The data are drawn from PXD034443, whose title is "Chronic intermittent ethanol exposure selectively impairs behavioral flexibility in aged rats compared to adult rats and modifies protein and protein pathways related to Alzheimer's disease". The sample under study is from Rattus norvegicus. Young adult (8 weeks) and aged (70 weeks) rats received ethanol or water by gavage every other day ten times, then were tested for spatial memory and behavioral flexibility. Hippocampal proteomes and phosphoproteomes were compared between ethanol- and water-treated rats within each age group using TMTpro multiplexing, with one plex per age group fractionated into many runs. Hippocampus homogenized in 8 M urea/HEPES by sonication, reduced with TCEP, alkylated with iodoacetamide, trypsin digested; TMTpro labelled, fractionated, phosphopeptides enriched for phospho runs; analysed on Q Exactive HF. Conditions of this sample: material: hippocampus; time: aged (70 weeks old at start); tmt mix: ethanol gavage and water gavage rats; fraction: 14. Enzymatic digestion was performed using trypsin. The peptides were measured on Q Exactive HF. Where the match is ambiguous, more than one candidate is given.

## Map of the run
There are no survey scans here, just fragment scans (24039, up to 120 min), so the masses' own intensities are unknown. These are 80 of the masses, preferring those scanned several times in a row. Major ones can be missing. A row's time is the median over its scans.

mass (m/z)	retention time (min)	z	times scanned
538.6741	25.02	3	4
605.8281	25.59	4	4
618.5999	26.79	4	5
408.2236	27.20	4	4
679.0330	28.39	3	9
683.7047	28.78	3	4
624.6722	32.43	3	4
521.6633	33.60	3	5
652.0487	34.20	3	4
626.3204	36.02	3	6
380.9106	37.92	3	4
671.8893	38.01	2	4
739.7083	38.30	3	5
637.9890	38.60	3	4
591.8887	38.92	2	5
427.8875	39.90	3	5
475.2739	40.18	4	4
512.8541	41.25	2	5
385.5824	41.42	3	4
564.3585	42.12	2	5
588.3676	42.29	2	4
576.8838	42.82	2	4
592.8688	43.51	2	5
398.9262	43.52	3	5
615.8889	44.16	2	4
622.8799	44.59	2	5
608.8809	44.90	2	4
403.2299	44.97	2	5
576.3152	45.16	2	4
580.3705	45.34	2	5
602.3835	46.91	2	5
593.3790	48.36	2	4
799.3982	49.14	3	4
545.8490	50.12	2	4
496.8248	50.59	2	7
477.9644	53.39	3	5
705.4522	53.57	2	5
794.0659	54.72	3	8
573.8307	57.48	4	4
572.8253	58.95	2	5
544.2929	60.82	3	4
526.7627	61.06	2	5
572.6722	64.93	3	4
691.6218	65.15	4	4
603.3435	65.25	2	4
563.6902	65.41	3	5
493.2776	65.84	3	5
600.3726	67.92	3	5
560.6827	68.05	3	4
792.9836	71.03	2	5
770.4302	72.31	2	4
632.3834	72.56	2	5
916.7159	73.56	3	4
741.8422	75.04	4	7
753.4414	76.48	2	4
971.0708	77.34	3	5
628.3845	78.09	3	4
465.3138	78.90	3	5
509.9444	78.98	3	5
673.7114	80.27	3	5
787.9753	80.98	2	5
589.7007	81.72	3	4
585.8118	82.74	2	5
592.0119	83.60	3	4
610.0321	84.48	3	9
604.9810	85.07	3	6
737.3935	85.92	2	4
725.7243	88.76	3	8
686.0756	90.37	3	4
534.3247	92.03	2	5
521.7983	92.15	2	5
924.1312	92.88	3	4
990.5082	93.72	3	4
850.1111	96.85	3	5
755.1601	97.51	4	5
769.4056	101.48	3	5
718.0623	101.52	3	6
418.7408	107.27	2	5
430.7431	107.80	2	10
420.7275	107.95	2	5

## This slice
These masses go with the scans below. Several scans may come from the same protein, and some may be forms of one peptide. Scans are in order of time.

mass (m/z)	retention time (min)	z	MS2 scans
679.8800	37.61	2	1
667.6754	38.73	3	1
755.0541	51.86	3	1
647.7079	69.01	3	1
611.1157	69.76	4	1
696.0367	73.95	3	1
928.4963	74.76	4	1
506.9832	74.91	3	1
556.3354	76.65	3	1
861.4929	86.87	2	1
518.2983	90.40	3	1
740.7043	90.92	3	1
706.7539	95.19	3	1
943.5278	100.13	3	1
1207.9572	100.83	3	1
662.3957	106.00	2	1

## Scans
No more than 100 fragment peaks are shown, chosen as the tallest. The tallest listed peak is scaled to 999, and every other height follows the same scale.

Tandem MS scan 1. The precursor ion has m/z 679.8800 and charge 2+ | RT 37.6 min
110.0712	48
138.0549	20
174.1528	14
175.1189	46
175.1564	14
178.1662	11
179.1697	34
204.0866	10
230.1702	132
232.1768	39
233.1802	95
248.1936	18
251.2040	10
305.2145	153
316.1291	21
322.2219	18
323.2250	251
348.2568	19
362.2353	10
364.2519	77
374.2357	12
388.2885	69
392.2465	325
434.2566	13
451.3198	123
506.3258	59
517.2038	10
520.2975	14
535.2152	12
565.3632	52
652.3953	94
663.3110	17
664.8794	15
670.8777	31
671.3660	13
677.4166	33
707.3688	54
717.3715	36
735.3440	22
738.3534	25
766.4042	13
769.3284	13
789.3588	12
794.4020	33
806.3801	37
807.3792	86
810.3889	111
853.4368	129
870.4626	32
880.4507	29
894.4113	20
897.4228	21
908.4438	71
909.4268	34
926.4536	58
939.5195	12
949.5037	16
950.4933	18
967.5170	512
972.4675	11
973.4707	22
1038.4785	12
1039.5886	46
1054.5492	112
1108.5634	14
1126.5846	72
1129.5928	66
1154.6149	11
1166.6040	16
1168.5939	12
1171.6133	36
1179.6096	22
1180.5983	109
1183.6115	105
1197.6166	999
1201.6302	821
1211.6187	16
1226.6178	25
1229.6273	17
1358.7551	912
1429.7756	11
Best hit: not identified

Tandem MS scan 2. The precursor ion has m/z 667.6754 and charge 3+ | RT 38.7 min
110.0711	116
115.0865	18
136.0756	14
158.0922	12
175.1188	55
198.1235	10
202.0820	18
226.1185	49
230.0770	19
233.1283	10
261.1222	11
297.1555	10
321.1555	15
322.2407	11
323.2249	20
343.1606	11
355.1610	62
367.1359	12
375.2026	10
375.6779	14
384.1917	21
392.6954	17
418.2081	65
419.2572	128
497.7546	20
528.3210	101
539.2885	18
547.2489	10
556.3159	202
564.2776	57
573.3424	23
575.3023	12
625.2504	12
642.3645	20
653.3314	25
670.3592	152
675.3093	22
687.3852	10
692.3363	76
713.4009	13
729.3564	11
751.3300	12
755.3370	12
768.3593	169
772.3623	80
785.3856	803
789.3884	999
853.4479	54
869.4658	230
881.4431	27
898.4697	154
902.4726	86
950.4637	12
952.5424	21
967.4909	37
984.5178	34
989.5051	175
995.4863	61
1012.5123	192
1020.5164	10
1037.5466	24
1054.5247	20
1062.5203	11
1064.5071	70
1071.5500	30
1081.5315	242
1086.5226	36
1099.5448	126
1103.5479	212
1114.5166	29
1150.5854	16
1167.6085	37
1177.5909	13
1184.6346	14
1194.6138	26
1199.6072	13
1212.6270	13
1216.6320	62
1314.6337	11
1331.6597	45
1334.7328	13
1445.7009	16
Best hit: (+304.21)-NHNDLNSLPQEPYR
ID confidence: firm
Other contenders: n/a
Explained peaks: y1 at 175.1188; y4 at 564.2776; y5 at 692.3363; y6 at 789.3884; y7 at 902.4726; y8 at 989.5051; y9 at 1103.5479; y10 at 1216.6320; y11 at 1331.6597; y12 at 1445.7009; b1 at 419.2572; b2 at 556.3159; b3 at 670.3592; b4 at 785.3856; b5 at 898.4697; b6 at 1012.5123; b7 at 1099.5448; b8 at 1212.6270; y1-NH3 at 158.0922; y2-NH3 at 321.1555; y3-NH3 at 418.2081; y4-NH3 at 547.2489; y5-NH3 at 675.3093; y6-NH3 at 772.3623; y9-NH3 at 1086.5226; y10-NH3 at 1199.6072; y11-NH3 at 1314.6337; b2-NH3 at 539.2885; b3-NH3 at 653.3314; b4-NH3 at 768.3593; b4-H2O^2+ at 384.1917; b5-NH3 at 881.4431; b6-NH3 at 995.4863; b6-H2O^2+ at 497.7546; b7-H2O at 1081.5315; b8-H2O at 1194.6138; a2 at 528.3210; a3 at 642.3645; a6 at 984.5178; a7 at 1071.5500; a8 at 1184.6346; int. PQ-CO at 198.1235; int. NS at 202.0820; int. PQ at 226.1185; int. ND at 230.0770; int. PY-CO at 233.1283; int. PY at 261.1222; int. NDL at 343.1606; int. PQE at 355.1610; int. HND at 367.1359; imm. H at 110.0711; imm. Y at 136.0756

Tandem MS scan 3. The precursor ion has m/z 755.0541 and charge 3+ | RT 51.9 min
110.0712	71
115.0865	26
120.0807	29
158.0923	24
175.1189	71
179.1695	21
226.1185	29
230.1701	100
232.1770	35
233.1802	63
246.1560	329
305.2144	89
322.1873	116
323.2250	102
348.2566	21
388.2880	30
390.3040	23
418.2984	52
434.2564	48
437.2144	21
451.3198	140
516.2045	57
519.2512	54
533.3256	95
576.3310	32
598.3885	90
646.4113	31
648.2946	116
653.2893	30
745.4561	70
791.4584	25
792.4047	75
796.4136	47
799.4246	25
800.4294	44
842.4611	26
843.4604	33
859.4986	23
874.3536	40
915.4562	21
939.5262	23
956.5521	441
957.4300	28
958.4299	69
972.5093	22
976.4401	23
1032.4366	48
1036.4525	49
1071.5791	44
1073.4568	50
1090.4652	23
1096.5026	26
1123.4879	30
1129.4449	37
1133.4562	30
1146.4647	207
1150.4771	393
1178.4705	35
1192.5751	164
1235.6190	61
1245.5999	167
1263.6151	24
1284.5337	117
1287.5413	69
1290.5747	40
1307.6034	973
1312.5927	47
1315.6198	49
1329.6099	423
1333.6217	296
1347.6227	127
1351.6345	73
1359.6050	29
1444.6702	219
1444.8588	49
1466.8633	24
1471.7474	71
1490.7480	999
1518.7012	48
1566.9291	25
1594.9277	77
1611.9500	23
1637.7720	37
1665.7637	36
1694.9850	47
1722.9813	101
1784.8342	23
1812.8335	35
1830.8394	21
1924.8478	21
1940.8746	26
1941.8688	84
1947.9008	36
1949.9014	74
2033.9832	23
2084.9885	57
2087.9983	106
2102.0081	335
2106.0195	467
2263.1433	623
Best hit: (+304.21)-EAATDREDDPNFFK(+304.21)
ID confidence: firm
Other contenders: n/a
Explained peaks: y1 at 451.3198; y2 at 598.3885; y3 at 745.4561; y4 at 859.4986; y5 at 956.5521; y6 at 1071.5791; y9 at 1471.7474; y13^2+ at 915.4562; b1 at 434.2564; b3 at 576.3310; b5 at 792.4047; b8 at 1192.5751; b9 at 1307.6034; b11 at 1518.7012; b12 at 1665.7637; b13 at 1812.8335; y5-NH3 at 939.5262; b9-NH3 at 1290.5747; a12 at 1637.7720; a13 at 1784.8342; parent at 2263.1433; int. DRED at 516.2045; imm. F at 120.0807; cleaved tag at 305.2144

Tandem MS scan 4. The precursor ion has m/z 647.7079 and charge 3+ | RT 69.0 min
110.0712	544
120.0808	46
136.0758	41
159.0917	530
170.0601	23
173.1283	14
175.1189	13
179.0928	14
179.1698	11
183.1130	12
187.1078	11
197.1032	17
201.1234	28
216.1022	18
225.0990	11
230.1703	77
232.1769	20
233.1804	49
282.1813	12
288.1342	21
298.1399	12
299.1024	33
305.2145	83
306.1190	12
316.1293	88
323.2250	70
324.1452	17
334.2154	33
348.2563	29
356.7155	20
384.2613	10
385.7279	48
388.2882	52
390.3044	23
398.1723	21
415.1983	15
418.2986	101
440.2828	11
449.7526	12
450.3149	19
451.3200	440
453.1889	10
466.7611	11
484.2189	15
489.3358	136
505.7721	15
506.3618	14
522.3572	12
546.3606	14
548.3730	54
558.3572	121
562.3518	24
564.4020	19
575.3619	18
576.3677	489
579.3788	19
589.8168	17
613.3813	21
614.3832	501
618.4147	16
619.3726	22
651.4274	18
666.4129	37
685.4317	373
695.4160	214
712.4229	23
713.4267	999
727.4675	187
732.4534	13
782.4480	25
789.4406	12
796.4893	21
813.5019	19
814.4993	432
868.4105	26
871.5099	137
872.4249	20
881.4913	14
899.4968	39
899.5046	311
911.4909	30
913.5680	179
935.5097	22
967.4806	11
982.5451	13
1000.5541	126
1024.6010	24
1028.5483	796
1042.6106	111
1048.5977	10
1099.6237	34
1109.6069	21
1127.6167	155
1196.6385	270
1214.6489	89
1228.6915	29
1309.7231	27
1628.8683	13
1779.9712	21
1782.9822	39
Best hit: (+304.21)-LASHWEVSLYK(+304.21)
ID confidence: firm
Other contenders: n/a
Explained peaks: y1 at 451.3200; y2 at 614.3832; y3 at 727.4675; y4 at 814.4993; y5 at 913.5680; y6 at 1042.6106; y7 at 1228.6915; b1 at 418.2986; b2 at 489.3358; b3 at 576.3677; b4 at 713.4267; b5 at 899.5046; b6 at 1028.5483; b7 at 1127.6167; b8 at 1214.6489; y4-H2O at 796.4893; y6-H2O at 1024.6010; b3-H2O at 558.3572; b4-H2O at 695.4160; b5-H2O at 881.4913; b6-H2O^2+ at 505.7721; b7-H2O at 1109.6069; b8-H2O at 1196.6385; b9-H2O at 1309.7231; a1 at 390.3044; a3 at 548.3730; a4 at 685.4317; a5 at 871.5099; a6 at 1000.5541; a7 at 1099.6237; int. SL-CO at 173.1283; int. SL-H2O at 183.1130; int. VS at 187.1078; int. SH-CO at 197.1032; int. SL at 201.1234; int. SH at 225.0990; int. WE-CO at 288.1342; int. WE at 316.1293; int. HW at 324.1452; int. WEV at 415.1983; int. HWE at 453.1889; imm. H at 110.0712; imm. Y at 136.0758; imm. W at 159.0917; cleaved tag at 305.2145

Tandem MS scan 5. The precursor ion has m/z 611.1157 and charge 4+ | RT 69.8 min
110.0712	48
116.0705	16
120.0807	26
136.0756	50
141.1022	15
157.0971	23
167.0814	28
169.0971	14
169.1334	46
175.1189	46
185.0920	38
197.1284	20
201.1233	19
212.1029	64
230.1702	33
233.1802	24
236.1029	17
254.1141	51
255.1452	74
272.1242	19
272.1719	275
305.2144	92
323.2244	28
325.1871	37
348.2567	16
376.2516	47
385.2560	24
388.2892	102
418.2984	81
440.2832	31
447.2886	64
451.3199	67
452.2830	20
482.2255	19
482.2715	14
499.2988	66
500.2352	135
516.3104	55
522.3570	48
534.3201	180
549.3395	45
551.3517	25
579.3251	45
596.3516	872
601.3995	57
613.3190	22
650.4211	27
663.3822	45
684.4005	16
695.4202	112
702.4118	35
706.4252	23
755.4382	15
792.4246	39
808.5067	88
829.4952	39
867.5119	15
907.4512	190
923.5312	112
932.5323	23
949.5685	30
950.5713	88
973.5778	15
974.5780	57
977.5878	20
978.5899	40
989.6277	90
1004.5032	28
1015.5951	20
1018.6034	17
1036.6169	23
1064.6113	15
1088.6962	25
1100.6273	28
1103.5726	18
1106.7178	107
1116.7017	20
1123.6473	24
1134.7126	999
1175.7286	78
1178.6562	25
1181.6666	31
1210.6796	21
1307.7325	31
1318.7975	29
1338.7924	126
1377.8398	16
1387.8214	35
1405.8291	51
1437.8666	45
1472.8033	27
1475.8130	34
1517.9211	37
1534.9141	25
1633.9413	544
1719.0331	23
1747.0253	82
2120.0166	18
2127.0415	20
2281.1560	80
Best hit: (+304.21)-AASPAK(+304.21)PSSLDLVPNLPR
ID confidence: firm
Other contenders: n/a
Explained peaks: y1 at 175.1189; y2 at 272.1719; y3 at 385.2560; y4 at 499.2988; y5 at 596.3516; y6 at 695.4202; y7 at 808.5067; y8 at 923.5312; y9 at 1036.6169; y10 at 1123.6473; y11 at 1210.6796; y12 at 1307.7325; b1 at 376.2516; b2 at 447.2886; b3 at 534.3201; b5 at 702.4118; b6 at 1134.7126; b8 at 1318.7975; b9 at 1405.8291; b11 at 1633.9413; b12 at 1747.0253; y2-NH3 at 255.1452; y4-NH3 at 482.2715; y5-NH3 at 579.3251; y9-H2O at 1018.6034; b3-H2O at 516.3104; b5-H2O at 684.4005; b6-H2O at 1116.7017; b9-H2O at 1387.8214; a1 at 348.2567; a6 at 1106.7178; a9 at 1377.8398; a12 at 1719.0331; int. PA-CO at 141.1022; int. SP-CO at 157.0971; int. SP-H2O at 167.0814; int. PA at 169.0971; int. VP-CO at 169.1334; int. SP at 185.0920; int. VP at 197.1284; int. SL at 201.1233; int. PN at 212.1029; int. PSS-H2O at 254.1141; int. PSS at 272.1242; int. PNL at 325.1871; int. PSSLD at 500.2352; int. PAK(+304.21) at 601.3995; int. PSSLDL at 613.3190; cleaved tag at 305.2144

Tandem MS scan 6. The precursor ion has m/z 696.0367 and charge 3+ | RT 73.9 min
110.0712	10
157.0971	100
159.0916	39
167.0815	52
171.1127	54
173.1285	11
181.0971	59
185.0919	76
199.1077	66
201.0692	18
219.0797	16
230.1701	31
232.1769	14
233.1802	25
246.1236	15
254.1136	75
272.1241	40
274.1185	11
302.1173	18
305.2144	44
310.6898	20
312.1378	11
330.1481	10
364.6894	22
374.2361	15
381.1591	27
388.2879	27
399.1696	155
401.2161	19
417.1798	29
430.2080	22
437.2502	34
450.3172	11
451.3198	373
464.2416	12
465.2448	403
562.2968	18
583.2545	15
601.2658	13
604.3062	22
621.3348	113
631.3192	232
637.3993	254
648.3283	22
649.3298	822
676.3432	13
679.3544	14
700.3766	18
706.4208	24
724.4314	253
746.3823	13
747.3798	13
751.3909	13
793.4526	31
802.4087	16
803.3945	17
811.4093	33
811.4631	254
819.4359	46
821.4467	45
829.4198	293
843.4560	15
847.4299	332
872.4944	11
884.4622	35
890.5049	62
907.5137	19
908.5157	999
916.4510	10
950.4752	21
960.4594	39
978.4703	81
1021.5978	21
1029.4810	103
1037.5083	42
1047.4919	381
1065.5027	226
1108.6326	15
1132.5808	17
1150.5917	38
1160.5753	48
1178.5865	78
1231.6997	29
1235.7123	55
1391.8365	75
Best hit: (+304.21)-C(+57.02)PSPTMSLPSSWK(+304.21)
ID confidence: firm
Other contenders: n/a
Explained peaks: y1 at 451.3198; y2 at 637.3993; y3 at 724.4314; y4 at 811.4631; y5 at 908.5157; y6 at 1021.5978; y7 at 1108.6326; b1 at 465.2448; b2 at 562.2968; b3 at 649.3298; b4 at 746.3823; b5 at 847.4299; b6 at 978.4703; b7 at 1065.5027; b8 at 1178.5865; y2-NH3^2+ at 310.6898; y3-H2O at 706.4208; y4-H2O at 793.4526; y5-H2O at 890.5049; b3-H2O at 631.3192; b5-H2O at 829.4198; b6-H2O at 960.4594; b7-H2O at 1047.4919; b8-H2O at 1160.5753; a1 at 437.2502; a3 at 621.3348; a5 at 819.4359; a6 at 950.4752; a7 at 1037.5083; a8 at 1150.5917; int. PS-CO at 157.0971; int. PS-H2O at 167.0815; int. PT-CO at 171.1127; int. PT-H2O at 181.0971; int. PS at 185.0919; int. PT at 199.1077; int. MS-H2O at 201.0692; int. MS at 219.0797; int. SW-CO at 246.1236; int. PSS-H2O at 254.1136; int. PSS at 272.1241; int. SW at 274.1185; int. PTM-H2O at 312.1378; int. PTM at 330.1481; int. SPTM at 417.1798; int. PSPTMS at 601.2658; imm. W at 159.0916; cleaved tag at 305.2144

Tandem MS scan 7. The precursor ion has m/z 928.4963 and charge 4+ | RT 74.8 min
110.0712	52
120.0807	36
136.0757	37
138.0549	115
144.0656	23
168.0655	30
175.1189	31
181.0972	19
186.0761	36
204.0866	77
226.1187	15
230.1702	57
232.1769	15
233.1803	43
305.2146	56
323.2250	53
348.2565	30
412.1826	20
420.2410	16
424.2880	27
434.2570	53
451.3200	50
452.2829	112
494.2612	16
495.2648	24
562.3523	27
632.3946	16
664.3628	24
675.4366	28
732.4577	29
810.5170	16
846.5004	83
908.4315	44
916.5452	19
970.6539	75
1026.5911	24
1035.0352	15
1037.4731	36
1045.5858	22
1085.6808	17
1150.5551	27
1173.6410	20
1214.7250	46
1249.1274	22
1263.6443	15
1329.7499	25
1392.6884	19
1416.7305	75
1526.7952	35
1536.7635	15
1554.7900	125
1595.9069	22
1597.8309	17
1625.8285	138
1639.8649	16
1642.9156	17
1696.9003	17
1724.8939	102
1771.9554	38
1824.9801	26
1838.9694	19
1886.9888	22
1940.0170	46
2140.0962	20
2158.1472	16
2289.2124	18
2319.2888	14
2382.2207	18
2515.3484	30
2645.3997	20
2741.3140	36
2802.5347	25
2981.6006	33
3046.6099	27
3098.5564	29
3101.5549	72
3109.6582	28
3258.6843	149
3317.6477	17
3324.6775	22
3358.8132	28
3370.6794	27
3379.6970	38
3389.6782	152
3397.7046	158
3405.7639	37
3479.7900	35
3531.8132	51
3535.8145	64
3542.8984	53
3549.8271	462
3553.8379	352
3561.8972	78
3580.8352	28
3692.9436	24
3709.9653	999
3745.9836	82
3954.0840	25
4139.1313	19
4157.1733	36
Best hit: (+304.21)-FPDEDEILEK(+304.21)DEALEDEDSK(+304.21)K(+304.21)
ID confidence: good
Other contenders: n/a
Explained peaks: y1 at 451.3200; y3 at 970.6539; y4 at 1085.6808; y5 at 1214.7250; y6 at 1329.7499; y9 at 1642.9156; y10 at 1771.9554; y11 at 1886.9888; y12 at 2319.2888; b1 at 452.2829; b3 at 664.3628; b5 at 908.4315; b6 at 1037.4731; b7 at 1150.5551; b8 at 1263.6443; b9 at 1392.6884; b10 at 1824.9801; b11 at 1940.0170; b12^2+ at 1035.0352; b13 at 2140.0962; b15 at 2382.2207; b16^2+ at 1249.1274; b18 at 2741.3140; a1 at 424.2880; imm. F at 120.0807; cleaved tag at 305.2146

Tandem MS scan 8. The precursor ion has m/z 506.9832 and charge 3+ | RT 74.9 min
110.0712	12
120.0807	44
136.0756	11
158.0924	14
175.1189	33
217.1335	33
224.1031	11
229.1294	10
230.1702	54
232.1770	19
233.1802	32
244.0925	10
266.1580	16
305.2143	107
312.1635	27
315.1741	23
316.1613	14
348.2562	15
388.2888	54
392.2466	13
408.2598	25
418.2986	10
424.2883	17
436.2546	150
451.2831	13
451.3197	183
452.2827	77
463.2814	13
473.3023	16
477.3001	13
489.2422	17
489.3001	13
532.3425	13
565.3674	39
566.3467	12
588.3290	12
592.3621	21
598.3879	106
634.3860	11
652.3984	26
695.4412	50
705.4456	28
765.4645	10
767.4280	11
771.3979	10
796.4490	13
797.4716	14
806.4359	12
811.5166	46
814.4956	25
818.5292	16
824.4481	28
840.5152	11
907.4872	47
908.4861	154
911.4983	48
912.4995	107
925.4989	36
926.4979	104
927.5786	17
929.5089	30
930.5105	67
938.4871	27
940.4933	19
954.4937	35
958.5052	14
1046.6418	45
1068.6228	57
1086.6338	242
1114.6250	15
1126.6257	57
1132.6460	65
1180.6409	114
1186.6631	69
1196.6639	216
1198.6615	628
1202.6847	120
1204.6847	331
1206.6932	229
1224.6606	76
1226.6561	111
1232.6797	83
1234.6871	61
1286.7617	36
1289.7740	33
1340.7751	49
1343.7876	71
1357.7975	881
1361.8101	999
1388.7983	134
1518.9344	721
Best hit: (+304.21)-SSILLIDK(+304.21) plus a sodium ion in place of a proton (+21.982 Da), site not determined
ID confidence: tentative
Other contenders: n/a
Explained peaks: y1 at 451.3197; y2 at 588.3290; y4 at 814.4956; y5 at 927.5786; b1 at 392.2466; b3 at 592.3621; b4 at 705.4456; b5 at 818.5292; b7 at 1068.6228; y4-NH3 at 797.4716; a2 at 451.2831; parent at 1518.9344; cleaved tag at 305.2143

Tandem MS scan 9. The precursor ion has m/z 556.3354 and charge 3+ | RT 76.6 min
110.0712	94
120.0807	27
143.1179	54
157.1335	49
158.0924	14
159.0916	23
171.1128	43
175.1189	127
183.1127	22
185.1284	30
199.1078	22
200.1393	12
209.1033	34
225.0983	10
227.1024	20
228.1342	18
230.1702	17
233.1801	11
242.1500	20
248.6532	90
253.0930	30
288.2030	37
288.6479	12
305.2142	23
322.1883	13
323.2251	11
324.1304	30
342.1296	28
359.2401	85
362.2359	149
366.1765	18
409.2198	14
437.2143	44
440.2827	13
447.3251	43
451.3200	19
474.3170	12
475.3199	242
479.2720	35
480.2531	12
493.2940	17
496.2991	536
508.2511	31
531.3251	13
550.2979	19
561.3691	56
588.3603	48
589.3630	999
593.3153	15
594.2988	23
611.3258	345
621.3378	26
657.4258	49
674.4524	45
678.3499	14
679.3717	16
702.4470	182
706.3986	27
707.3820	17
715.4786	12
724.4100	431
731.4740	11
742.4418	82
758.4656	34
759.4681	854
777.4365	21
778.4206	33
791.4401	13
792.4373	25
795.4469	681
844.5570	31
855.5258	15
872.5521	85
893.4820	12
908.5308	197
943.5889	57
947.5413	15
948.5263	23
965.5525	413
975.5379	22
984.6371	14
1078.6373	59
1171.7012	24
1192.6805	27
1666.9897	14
Best hit: (+304.21)-GLNLGLALDHALR
ID confidence: firm
Other contenders: n/a
Explained peaks: y1 at 175.1189; y2 at 288.2030; y3 at 359.2401; y4 at 496.2991; y4^2+ at 248.6532; y5 at 611.3258; y6 at 724.4100; y7 at 795.4469; y8 at 908.5308; y9 at 965.5525; y10 at 1078.6373; y11 at 1192.6805; b1 at 362.2359; b2 at 475.3199; b3 at 589.3630; b4 at 702.4470; b5 at 759.4681; b6 at 872.5521; b7 at 943.5889; b9 at 1171.7012; y1-NH3 at 158.0924; y4-NH3 at 479.2720; y5-H2O at 593.3153; y5-NH3 at 594.2988; y6-H2O at 706.3986; y6-NH3 at 707.3820; y7-H2O at 777.4365; y7-NH3 at 778.4206; y9-H2O at 947.5413; y9-NH3 at 948.5263; b5-NH3 at 742.4418; b6-NH3 at 855.5258; a2 at 447.3251; a3 at 561.3691; a4 at 674.4524; a5 at 731.4740; a6 at 844.5570; parent at 1666.9897; int. LG-CO at 143.1179; int. LA-CO at 157.1335; int. LG at 171.1128; int. LA at 185.1284; int. LN-CO at 200.1393; int. HA at 209.1033; int. DH-CO at 225.0983; int. LN at 228.1342; int. GLA at 242.1500; int. DH at 253.0930; int. HAL at 322.1883; int. DHA at 324.1304; int. LDH at 366.1765; int. ALDH at 437.2143; imm. H at 110.0712; cleaved tag at 305.2142

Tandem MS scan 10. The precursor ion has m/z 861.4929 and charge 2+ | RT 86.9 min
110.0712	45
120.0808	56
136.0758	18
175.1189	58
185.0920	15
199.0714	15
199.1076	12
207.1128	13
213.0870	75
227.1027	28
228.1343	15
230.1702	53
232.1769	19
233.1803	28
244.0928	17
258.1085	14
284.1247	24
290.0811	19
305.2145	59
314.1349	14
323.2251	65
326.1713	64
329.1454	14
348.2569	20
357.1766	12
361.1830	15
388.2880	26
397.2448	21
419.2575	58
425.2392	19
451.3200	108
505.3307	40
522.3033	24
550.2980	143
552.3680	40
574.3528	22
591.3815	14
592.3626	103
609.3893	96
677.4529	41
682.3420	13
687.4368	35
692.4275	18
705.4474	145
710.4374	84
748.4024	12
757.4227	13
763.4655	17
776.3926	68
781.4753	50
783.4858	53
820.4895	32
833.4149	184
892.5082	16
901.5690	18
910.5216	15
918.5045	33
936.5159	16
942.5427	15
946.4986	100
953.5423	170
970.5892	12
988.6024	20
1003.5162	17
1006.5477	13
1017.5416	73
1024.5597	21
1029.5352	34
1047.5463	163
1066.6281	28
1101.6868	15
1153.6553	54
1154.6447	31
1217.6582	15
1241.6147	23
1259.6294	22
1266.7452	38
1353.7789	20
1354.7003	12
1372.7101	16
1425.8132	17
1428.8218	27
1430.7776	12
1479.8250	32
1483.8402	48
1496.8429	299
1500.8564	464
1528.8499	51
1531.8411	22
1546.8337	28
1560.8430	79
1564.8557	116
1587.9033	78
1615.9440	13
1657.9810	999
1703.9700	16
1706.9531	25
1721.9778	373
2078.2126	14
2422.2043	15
Best hit: (+304.21)-SLSIPVSLLM(+15.99)GER
ID confidence: good
Other contenders: n/a
Explained peaks: y1 at 175.1189; y3 at 361.1830; y9 at 1017.5416; y11 at 1217.6582; b2 at 505.3307; b3 at 592.3626; b4 at 705.4474; b6 at 901.5690; b7 at 988.6024; b8 at 1101.6868; y7-CH4SO at 757.4227; y9-CH4SO at 953.5423; y10-CH4SO at 1066.6281; y11-CH4SO at 1153.6553; y12-CH4SO at 1266.7452; b3-H2O at 574.3528; b4-H2O at 687.4368; b7-H2O at 970.5892; a4 at 677.4529; parent at 1721.9778; cleaved tag at 305.2145

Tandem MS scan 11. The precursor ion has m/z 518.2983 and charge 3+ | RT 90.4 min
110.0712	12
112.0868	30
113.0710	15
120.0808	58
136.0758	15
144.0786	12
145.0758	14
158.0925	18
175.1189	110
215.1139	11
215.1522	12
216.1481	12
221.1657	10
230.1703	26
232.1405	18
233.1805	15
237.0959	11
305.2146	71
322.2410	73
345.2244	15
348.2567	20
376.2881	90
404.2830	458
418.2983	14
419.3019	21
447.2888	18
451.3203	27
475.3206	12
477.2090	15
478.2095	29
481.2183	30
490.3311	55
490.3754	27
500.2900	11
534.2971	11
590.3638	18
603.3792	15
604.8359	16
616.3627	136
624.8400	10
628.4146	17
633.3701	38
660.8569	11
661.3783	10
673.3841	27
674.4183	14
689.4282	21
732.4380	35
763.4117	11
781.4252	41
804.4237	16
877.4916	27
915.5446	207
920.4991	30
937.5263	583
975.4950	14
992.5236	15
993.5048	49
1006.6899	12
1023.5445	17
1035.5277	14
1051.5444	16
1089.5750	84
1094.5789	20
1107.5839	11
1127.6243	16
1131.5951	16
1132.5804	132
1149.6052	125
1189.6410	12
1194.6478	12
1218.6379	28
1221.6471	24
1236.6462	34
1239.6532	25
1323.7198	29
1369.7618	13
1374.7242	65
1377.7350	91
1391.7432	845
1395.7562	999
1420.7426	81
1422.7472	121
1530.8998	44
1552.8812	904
Best hit: (+304.21)-VVGTS(+79.97)PGLLLGR
ID confidence: good
Other contenders: (+304.21)-VVGT(+79.97)SPGLLLGR [speculative]
The peaks do not settle the modification site.
Explained peaks (top candidate): y1 at 175.1189; y2 at 232.1405; y3 at 345.2244; y6 at 628.4146; y9 at 993.5048; y11 at 1149.6052; b1 at 404.2830; y1-NH3 at 158.0925; y2-NH3 at 215.1139; y9-H2O at 975.4950; y11-H2O at 1131.5951; y11-NH3 at 1132.5804; a1 at 376.2881; parent at 1552.8812; imm. R-NH3 at 112.0868; cleaved tag at 305.2146

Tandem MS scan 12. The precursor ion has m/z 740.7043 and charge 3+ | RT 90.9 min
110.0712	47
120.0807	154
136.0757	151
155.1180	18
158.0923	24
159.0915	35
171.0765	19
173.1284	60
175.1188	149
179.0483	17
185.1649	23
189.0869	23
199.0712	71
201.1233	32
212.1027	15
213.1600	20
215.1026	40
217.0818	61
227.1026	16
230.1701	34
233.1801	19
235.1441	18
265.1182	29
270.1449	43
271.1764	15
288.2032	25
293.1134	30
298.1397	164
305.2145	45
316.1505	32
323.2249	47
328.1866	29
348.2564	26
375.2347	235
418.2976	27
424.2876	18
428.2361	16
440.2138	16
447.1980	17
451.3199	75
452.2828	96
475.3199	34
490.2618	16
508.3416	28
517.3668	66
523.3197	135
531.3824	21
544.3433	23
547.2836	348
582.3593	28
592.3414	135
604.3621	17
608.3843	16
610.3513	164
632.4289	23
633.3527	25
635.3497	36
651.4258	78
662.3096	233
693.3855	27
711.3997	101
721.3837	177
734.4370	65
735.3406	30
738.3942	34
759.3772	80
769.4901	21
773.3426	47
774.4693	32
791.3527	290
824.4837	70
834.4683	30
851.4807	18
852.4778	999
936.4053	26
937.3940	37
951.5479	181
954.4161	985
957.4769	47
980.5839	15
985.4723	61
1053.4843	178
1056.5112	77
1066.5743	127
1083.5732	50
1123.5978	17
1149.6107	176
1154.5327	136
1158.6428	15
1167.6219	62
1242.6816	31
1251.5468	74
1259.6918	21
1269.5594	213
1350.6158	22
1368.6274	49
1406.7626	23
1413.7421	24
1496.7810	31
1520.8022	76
Best hit: (+304.21)-FASEIVDTVYEDGDSIR
ID confidence: firm
Other contenders: n/a
Explained peaks: y1 at 175.1188; y2 at 288.2032; y3 at 375.2347; y4 at 490.2618; y5 at 547.2836; y6 at 662.3096; y7 at 791.3527; y8 at 954.4161; y9 at 1053.4843; y10 at 1154.5327; y11 at 1269.5594; y12 at 1368.6274; b1 at 452.2828; b2 at 523.3197; b3 at 610.3513; b5 at 852.4778; b6 at 951.5479; b7 at 1066.5743; b8 at 1167.6219; y1-NH3 at 158.0923; y2-NH3 at 271.1764; y7-H2O at 773.3426; y8-H2O at 936.4053; y8-NH3 at 937.3940; y11-H2O at 1251.5468; y12-H2O at 1350.6158; b3-H2O at 592.3414; b4-H2O at 721.3837; b5-H2O at 834.4683; b8-H2O at 1149.6107; a1 at 424.2876; a3 at 582.3593; a5 at 824.4837; int. TV-CO at 173.1284; int. IV-CO at 185.1649; int. SE-CO at 189.0869; int. SE-H2O at 199.0712; int. TV at 201.1233; int. IV at 213.1600; int. VD at 215.1026; int. SE at 217.0818; int. YE-CO at 265.1182; int. YE at 293.1134; int. VDT-H2O at 298.1397; int. VDT at 316.1505; int. IVD at 328.1866; imm. F at 120.0807; imm. Y at 136.0757; cleaved tag at 305.2145

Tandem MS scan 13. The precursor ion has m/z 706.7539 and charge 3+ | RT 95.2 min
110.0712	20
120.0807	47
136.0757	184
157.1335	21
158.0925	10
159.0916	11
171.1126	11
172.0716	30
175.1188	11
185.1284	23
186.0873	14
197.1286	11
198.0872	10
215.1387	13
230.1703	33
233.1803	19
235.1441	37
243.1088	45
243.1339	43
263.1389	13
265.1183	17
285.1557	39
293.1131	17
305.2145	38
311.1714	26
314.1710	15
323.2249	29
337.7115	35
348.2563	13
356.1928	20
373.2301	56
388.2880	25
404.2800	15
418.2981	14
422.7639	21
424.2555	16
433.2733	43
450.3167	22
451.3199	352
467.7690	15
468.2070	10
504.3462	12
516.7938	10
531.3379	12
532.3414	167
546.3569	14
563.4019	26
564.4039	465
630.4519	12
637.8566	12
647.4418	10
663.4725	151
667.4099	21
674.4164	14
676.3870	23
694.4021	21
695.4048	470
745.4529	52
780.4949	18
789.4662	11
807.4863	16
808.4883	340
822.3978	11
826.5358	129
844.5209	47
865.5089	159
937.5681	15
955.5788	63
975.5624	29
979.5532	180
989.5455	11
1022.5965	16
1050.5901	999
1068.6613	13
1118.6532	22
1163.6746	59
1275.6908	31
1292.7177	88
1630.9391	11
Best hit: (+304.21)-QVYIGNALEYVLK(+304.21)
ID confidence: firm
Other contenders: n/a
Explained peaks: y1 at 451.3199; y2 at 564.4039; y3 at 663.4725; y4 at 826.5358; y5 at 955.5788; y6 at 1068.6613; b1 at 433.2733; b2 at 532.3414; b3 at 695.4048; b4 at 808.4883; b5 at 865.5089; b6 at 979.5532; b7 at 1050.5901; b8 at 1163.6746; b9 at 1292.7177; y5-H2O at 937.5681; b9-NH3 at 1275.6908; a2 at 504.3462; a3 at 667.4099; a4 at 780.4949; a7 at 1022.5965; int. AL-CO at 157.1335; int. NA-CO at 158.0925; int. IG at 171.1126; int. GN at 172.0716; int. AL at 185.1284; int. NA at 186.0873; int. LE-CO at 215.1387; int. VY-CO at 235.1441; int. GNA at 243.1088; int. LE at 243.1339; int. VY at 263.1389; int. EY-CO at 265.1183; int. IGN at 285.1557; int. EY at 293.1131; int. ALE at 314.1710; int. IGNA at 356.1928; imm. Y at 136.0757; cleaved tag at 305.2145

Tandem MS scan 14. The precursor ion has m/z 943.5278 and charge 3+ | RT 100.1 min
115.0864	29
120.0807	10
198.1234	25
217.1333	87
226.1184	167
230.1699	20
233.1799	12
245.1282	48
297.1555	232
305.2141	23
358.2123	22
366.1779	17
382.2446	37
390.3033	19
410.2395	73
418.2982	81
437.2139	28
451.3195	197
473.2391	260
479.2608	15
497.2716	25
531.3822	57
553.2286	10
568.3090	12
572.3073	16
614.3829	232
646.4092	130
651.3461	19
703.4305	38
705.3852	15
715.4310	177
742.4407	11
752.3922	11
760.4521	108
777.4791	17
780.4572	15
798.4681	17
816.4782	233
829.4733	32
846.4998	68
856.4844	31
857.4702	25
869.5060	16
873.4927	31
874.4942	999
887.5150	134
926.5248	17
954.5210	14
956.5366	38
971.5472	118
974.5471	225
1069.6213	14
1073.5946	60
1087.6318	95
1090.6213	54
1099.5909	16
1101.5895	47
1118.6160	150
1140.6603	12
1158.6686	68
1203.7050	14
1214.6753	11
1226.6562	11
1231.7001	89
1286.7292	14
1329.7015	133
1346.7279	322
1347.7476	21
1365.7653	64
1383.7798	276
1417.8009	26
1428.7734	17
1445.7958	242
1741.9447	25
Best hit: (+304.21)-ILDGGNPFLDVPQALSATTYK(+304.21)
ID confidence: firm
Other contenders: n/a
Explained peaks: y1 at 451.3195; y2 at 614.3829; y3 at 715.4310; y4 at 816.4782; y5 at 887.5150; y6 at 974.5471; y7 at 1087.6318; y8 at 1158.6686; y9 at 1286.7292; y10 at 1383.7798; b1 at 418.2982; b2 at 531.3822; b3 at 646.4092; b4 at 703.4305; b5 at 760.4521; b6 at 874.4942; b7 at 971.5472; b8 at 1118.6160; b9 at 1231.7001; b10 at 1346.7279; b11 at 1445.7958; b14 at 1741.9447; y4-H2O at 798.4681; y5-H2O at 869.5060; y6-H2O at 956.5366; y6-NH3^2+ at 479.2608; y7-H2O at 1069.6213; y8-H2O at 1140.6603; y10-H2O at 1365.7653; b5-H2O at 742.4407; b6-H2O at 856.4844; b6-NH3 at 857.4702; b7-NH3 at 954.5210; b8-NH3 at 1101.5895; b9-NH3 at 1214.6753; b10-NH3 at 1329.7015; b11-NH3 at 1428.7734; a1 at 390.3033; a6 at 846.4998; a8 at 1090.6213; a9 at 1203.7050; a11 at 1417.8009; int. PQ-CO at 198.1234; int. PF-CO at 217.1333; int. PQ at 226.1184; int. PF at 245.1282; int. PQA at 297.1555; int. PFL at 358.2123; int. PQAL at 410.2395; int. PFLD at 473.2391; int. PQALS at 497.2716; int. PQALSA at 568.3090; int. PFLDV at 572.3073; imm. F at 120.0807; cleaved tag at 305.2141

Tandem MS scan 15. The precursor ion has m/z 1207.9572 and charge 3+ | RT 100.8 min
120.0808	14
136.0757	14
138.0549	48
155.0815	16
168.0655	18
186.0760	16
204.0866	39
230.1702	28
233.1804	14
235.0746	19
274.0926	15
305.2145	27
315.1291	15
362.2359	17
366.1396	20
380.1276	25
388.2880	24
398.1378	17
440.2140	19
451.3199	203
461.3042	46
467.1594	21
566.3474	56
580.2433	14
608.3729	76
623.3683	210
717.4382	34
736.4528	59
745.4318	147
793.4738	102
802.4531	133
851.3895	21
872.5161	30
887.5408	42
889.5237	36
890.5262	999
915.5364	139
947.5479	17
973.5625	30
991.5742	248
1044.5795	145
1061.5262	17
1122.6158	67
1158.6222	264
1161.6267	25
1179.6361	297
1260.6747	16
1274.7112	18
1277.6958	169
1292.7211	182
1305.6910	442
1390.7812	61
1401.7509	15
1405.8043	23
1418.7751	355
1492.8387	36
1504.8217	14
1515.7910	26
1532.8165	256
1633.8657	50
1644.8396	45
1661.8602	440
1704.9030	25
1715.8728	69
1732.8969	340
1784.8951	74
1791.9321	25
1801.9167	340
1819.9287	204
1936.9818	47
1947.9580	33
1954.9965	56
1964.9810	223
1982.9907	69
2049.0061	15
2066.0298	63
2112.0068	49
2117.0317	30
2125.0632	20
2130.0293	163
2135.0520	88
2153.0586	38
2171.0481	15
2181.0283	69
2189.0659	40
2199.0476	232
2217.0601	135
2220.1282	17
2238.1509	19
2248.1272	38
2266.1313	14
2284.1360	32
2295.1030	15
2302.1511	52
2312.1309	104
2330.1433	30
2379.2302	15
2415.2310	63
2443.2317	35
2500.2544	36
Best hit: (+304.21)-GVFHGIENFINEASYM(+15.99)SILGMTPGLGDK(+304.21)
ID confidence: firm
Other contenders: n/a
Explained peaks: y1 at 451.3199; y2 at 566.3474; y3 at 623.3683; y4 at 736.4528; y5 at 793.4738; y6 at 890.5262; y7 at 991.5742; y8 at 1122.6158; y9 at 1179.6361; y10 at 1292.7211; y11 at 1405.8043; y12 at 1492.8387; b1 at 362.2359; b2 at 461.3042; b3 at 608.3729; b4 at 745.4318; b5 at 802.4531; b6 at 915.5364; b7 at 1044.5795; b8 at 1158.6222; b9 at 1305.6910; b10 at 1418.7751; b11 at 1532.8165; b12 at 1661.8602; b13 at 1732.8969; b14 at 1819.9287; b15 at 1982.9907; b16 at 2130.0293; b17 at 2217.0601; b18 at 2330.1433; b19 at 2443.2317; b20 at 2500.2544; y6-H2O at 872.5161; y7-H2O at 973.5625; y9-H2O at 1161.6267; y10-H2O at 1274.7112; b10-NH3 at 1401.7509; b11-NH3 at 1515.7910; b12-NH3 at 1644.8396; b13-NH3 at 1715.8728; b14-H2O at 1801.9167; b15-H2O at 1964.9810; b16-CH4SO at 2066.0298; b16-H2O at 2112.0068; b17-CH4SO at 2153.0586; b17-H2O at 2199.0476; b18-H2O at 2312.1309; b19-CH4SO at 2379.2302; a4 at 717.4382; a6 at 887.5408; a9 at 1277.6958; a10 at 1390.7812; a11 at 1504.8217; a12 at 1633.8657; a13 at 1704.9030; a14 at 1791.9321; a15 at 1954.9965; a17 at 2189.0659; a18 at 2302.1511; a19 at 2415.2310; int. PG at 155.0815; int. M(+15.99)S at 235.0746; int. NEA at 315.1291; int. SYM(+15.99)-H2O at 380.1276; int. SYM(+15.99) at 398.1378; int. PGLGD at 440.2140; imm. F at 120.0808; imm. Y at 136.0757; cleaved tag at 305.2145

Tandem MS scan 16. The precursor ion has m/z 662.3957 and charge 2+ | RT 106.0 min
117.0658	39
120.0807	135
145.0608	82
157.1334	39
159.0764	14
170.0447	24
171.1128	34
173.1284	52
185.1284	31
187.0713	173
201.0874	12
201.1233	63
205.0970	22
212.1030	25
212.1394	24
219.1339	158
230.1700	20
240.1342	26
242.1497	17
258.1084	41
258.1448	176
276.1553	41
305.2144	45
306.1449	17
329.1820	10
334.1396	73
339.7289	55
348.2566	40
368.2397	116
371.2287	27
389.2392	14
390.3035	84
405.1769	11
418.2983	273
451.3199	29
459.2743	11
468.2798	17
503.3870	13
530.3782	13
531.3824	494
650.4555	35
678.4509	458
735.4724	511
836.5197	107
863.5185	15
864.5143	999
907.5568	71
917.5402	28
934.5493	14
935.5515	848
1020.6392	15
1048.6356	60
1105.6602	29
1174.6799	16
Best hit: (+304.21)-ILFGEALGSL
ID confidence: firm
Other contenders: n/a
Explained peaks: y2 at 219.1339; y3 at 276.1553; y4 at 389.2392; b1 at 418.2983; b2 at 531.3824; b3 at 678.4509; b4 at 735.4724; b5 at 864.5143; b6 at 935.5515; b7 at 1048.6356; b8 at 1105.6602; y2-H2O at 201.1233; y3-H2O at 258.1448; y4-H2O at 371.2287; b6-H2O at 917.5402; b9-H2O at 1174.6799; a1 at 390.3035; a2 at 503.3870; a3 at 650.4555; a5 at 836.5197; a6 at 907.5568; a7 at 1020.6392; int. GS-CO at 117.0658; int. GS at 145.0608; int. AL-CO at 157.1334; int. GE-CO at 159.0764; int. LG at 171.1128; int. AL at 185.1284; int. GE at 187.0713; int. EA at 201.0874; int. FG at 205.0970; int. ALG at 242.1497; int. GEA at 258.1084; int. ALGS at 329.1820; int. FGE at 334.1396; int. FGEA at 405.1769; imm. F at 120.0807; cleaved tag at 305.2144

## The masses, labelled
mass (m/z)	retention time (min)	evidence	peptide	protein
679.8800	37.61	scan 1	unknown	-
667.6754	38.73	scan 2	(+304.21)-NHNDLNSLPQEPYR	Gaa
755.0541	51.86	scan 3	(+304.21)-EAATDREDDPNFFK(+304.21)	Glud1
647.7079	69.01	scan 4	(+304.21)-LASHWEVSLYK(+304.21)	Pisd
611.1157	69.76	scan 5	(+304.21)-AASPAK(+304.21)PSSLDLVPNLPR	Synpo
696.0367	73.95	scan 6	(+304.21)-C(+57.02)PSPTMSLPSSWK(+304.21)	Synpo
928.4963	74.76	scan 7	(+304.21)-FPDEDEILEK(+304.21)DEALEDEDSK(+304.21)K(+304.21)	Eif2s2
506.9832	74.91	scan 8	(+304.21)-SSILLIDK(+304.21) + a sodium ion in place of a proton (+21.982 Da) (site open) (only a guess)	Synpo, if the peptide is right
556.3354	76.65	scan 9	(+304.21)-GLNLGLALDHALR	Col6a3
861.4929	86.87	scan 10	(+304.21)-SLSIPVSLLM(+15.99)GER	Gaa
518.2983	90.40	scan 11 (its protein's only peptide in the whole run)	(+304.21)-VVGTS(+79.97)PGLLLGR (site uncertain)	Tmed9 (rests on one peptide)
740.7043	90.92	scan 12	(+304.21)-FASEIVDTVYEDGDSIR	Col6a3
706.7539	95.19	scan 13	(+304.21)-QVYIGNALEYVLK(+304.21)	Col6a3
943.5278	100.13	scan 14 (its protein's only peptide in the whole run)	(+304.21)-ILDGGNPFLDVPQALSATTYK(+304.21)	Psd2 (rests on one peptide)
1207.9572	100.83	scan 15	(+304.21)-GVFHGIENFINEASYM(+15.99)SILGMTPGLGDK(+304.21)	Glud1
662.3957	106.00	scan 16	(+304.21)-ILFGEALGSL	Pisd

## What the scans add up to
- Scans 2 and 10: 2 peptides of Lysosomal alpha-glucosidase (Gaa, Q6P7A9). These scans cover residues 673-686 and 935-947 of its 953 residues.
- Scans 3 and 15: 2 peptides of Glutamate dehydrogenase 1, mitochondrial (Glud1, P10860). These scans cover residues 55-68 and 275-302 of its 558 residues.
- Scans 4 and 16: 2 peptides of Phosphatidylserine decarboxylase proenzyme, mitochondrial (Pisd, D3ZAW2). These scans cover residues 99-109 and 397-406 of its 406 residues.
- Scans 5 and 6: 2 peptides of Synaptopodin (Synpo, Q9Z327). These scans cover residues 740-752 and 833-850 of its 931 residues. Scan 8 may belong here too.
- Scans 9, 12 and 13: 3 peptides of Collagen alpha-3(VI) chain (Col6a3, A0A8I6AHL9). These scans cover residues 913-925, 1307-1319 and 1658-1674 of its 3316 residues.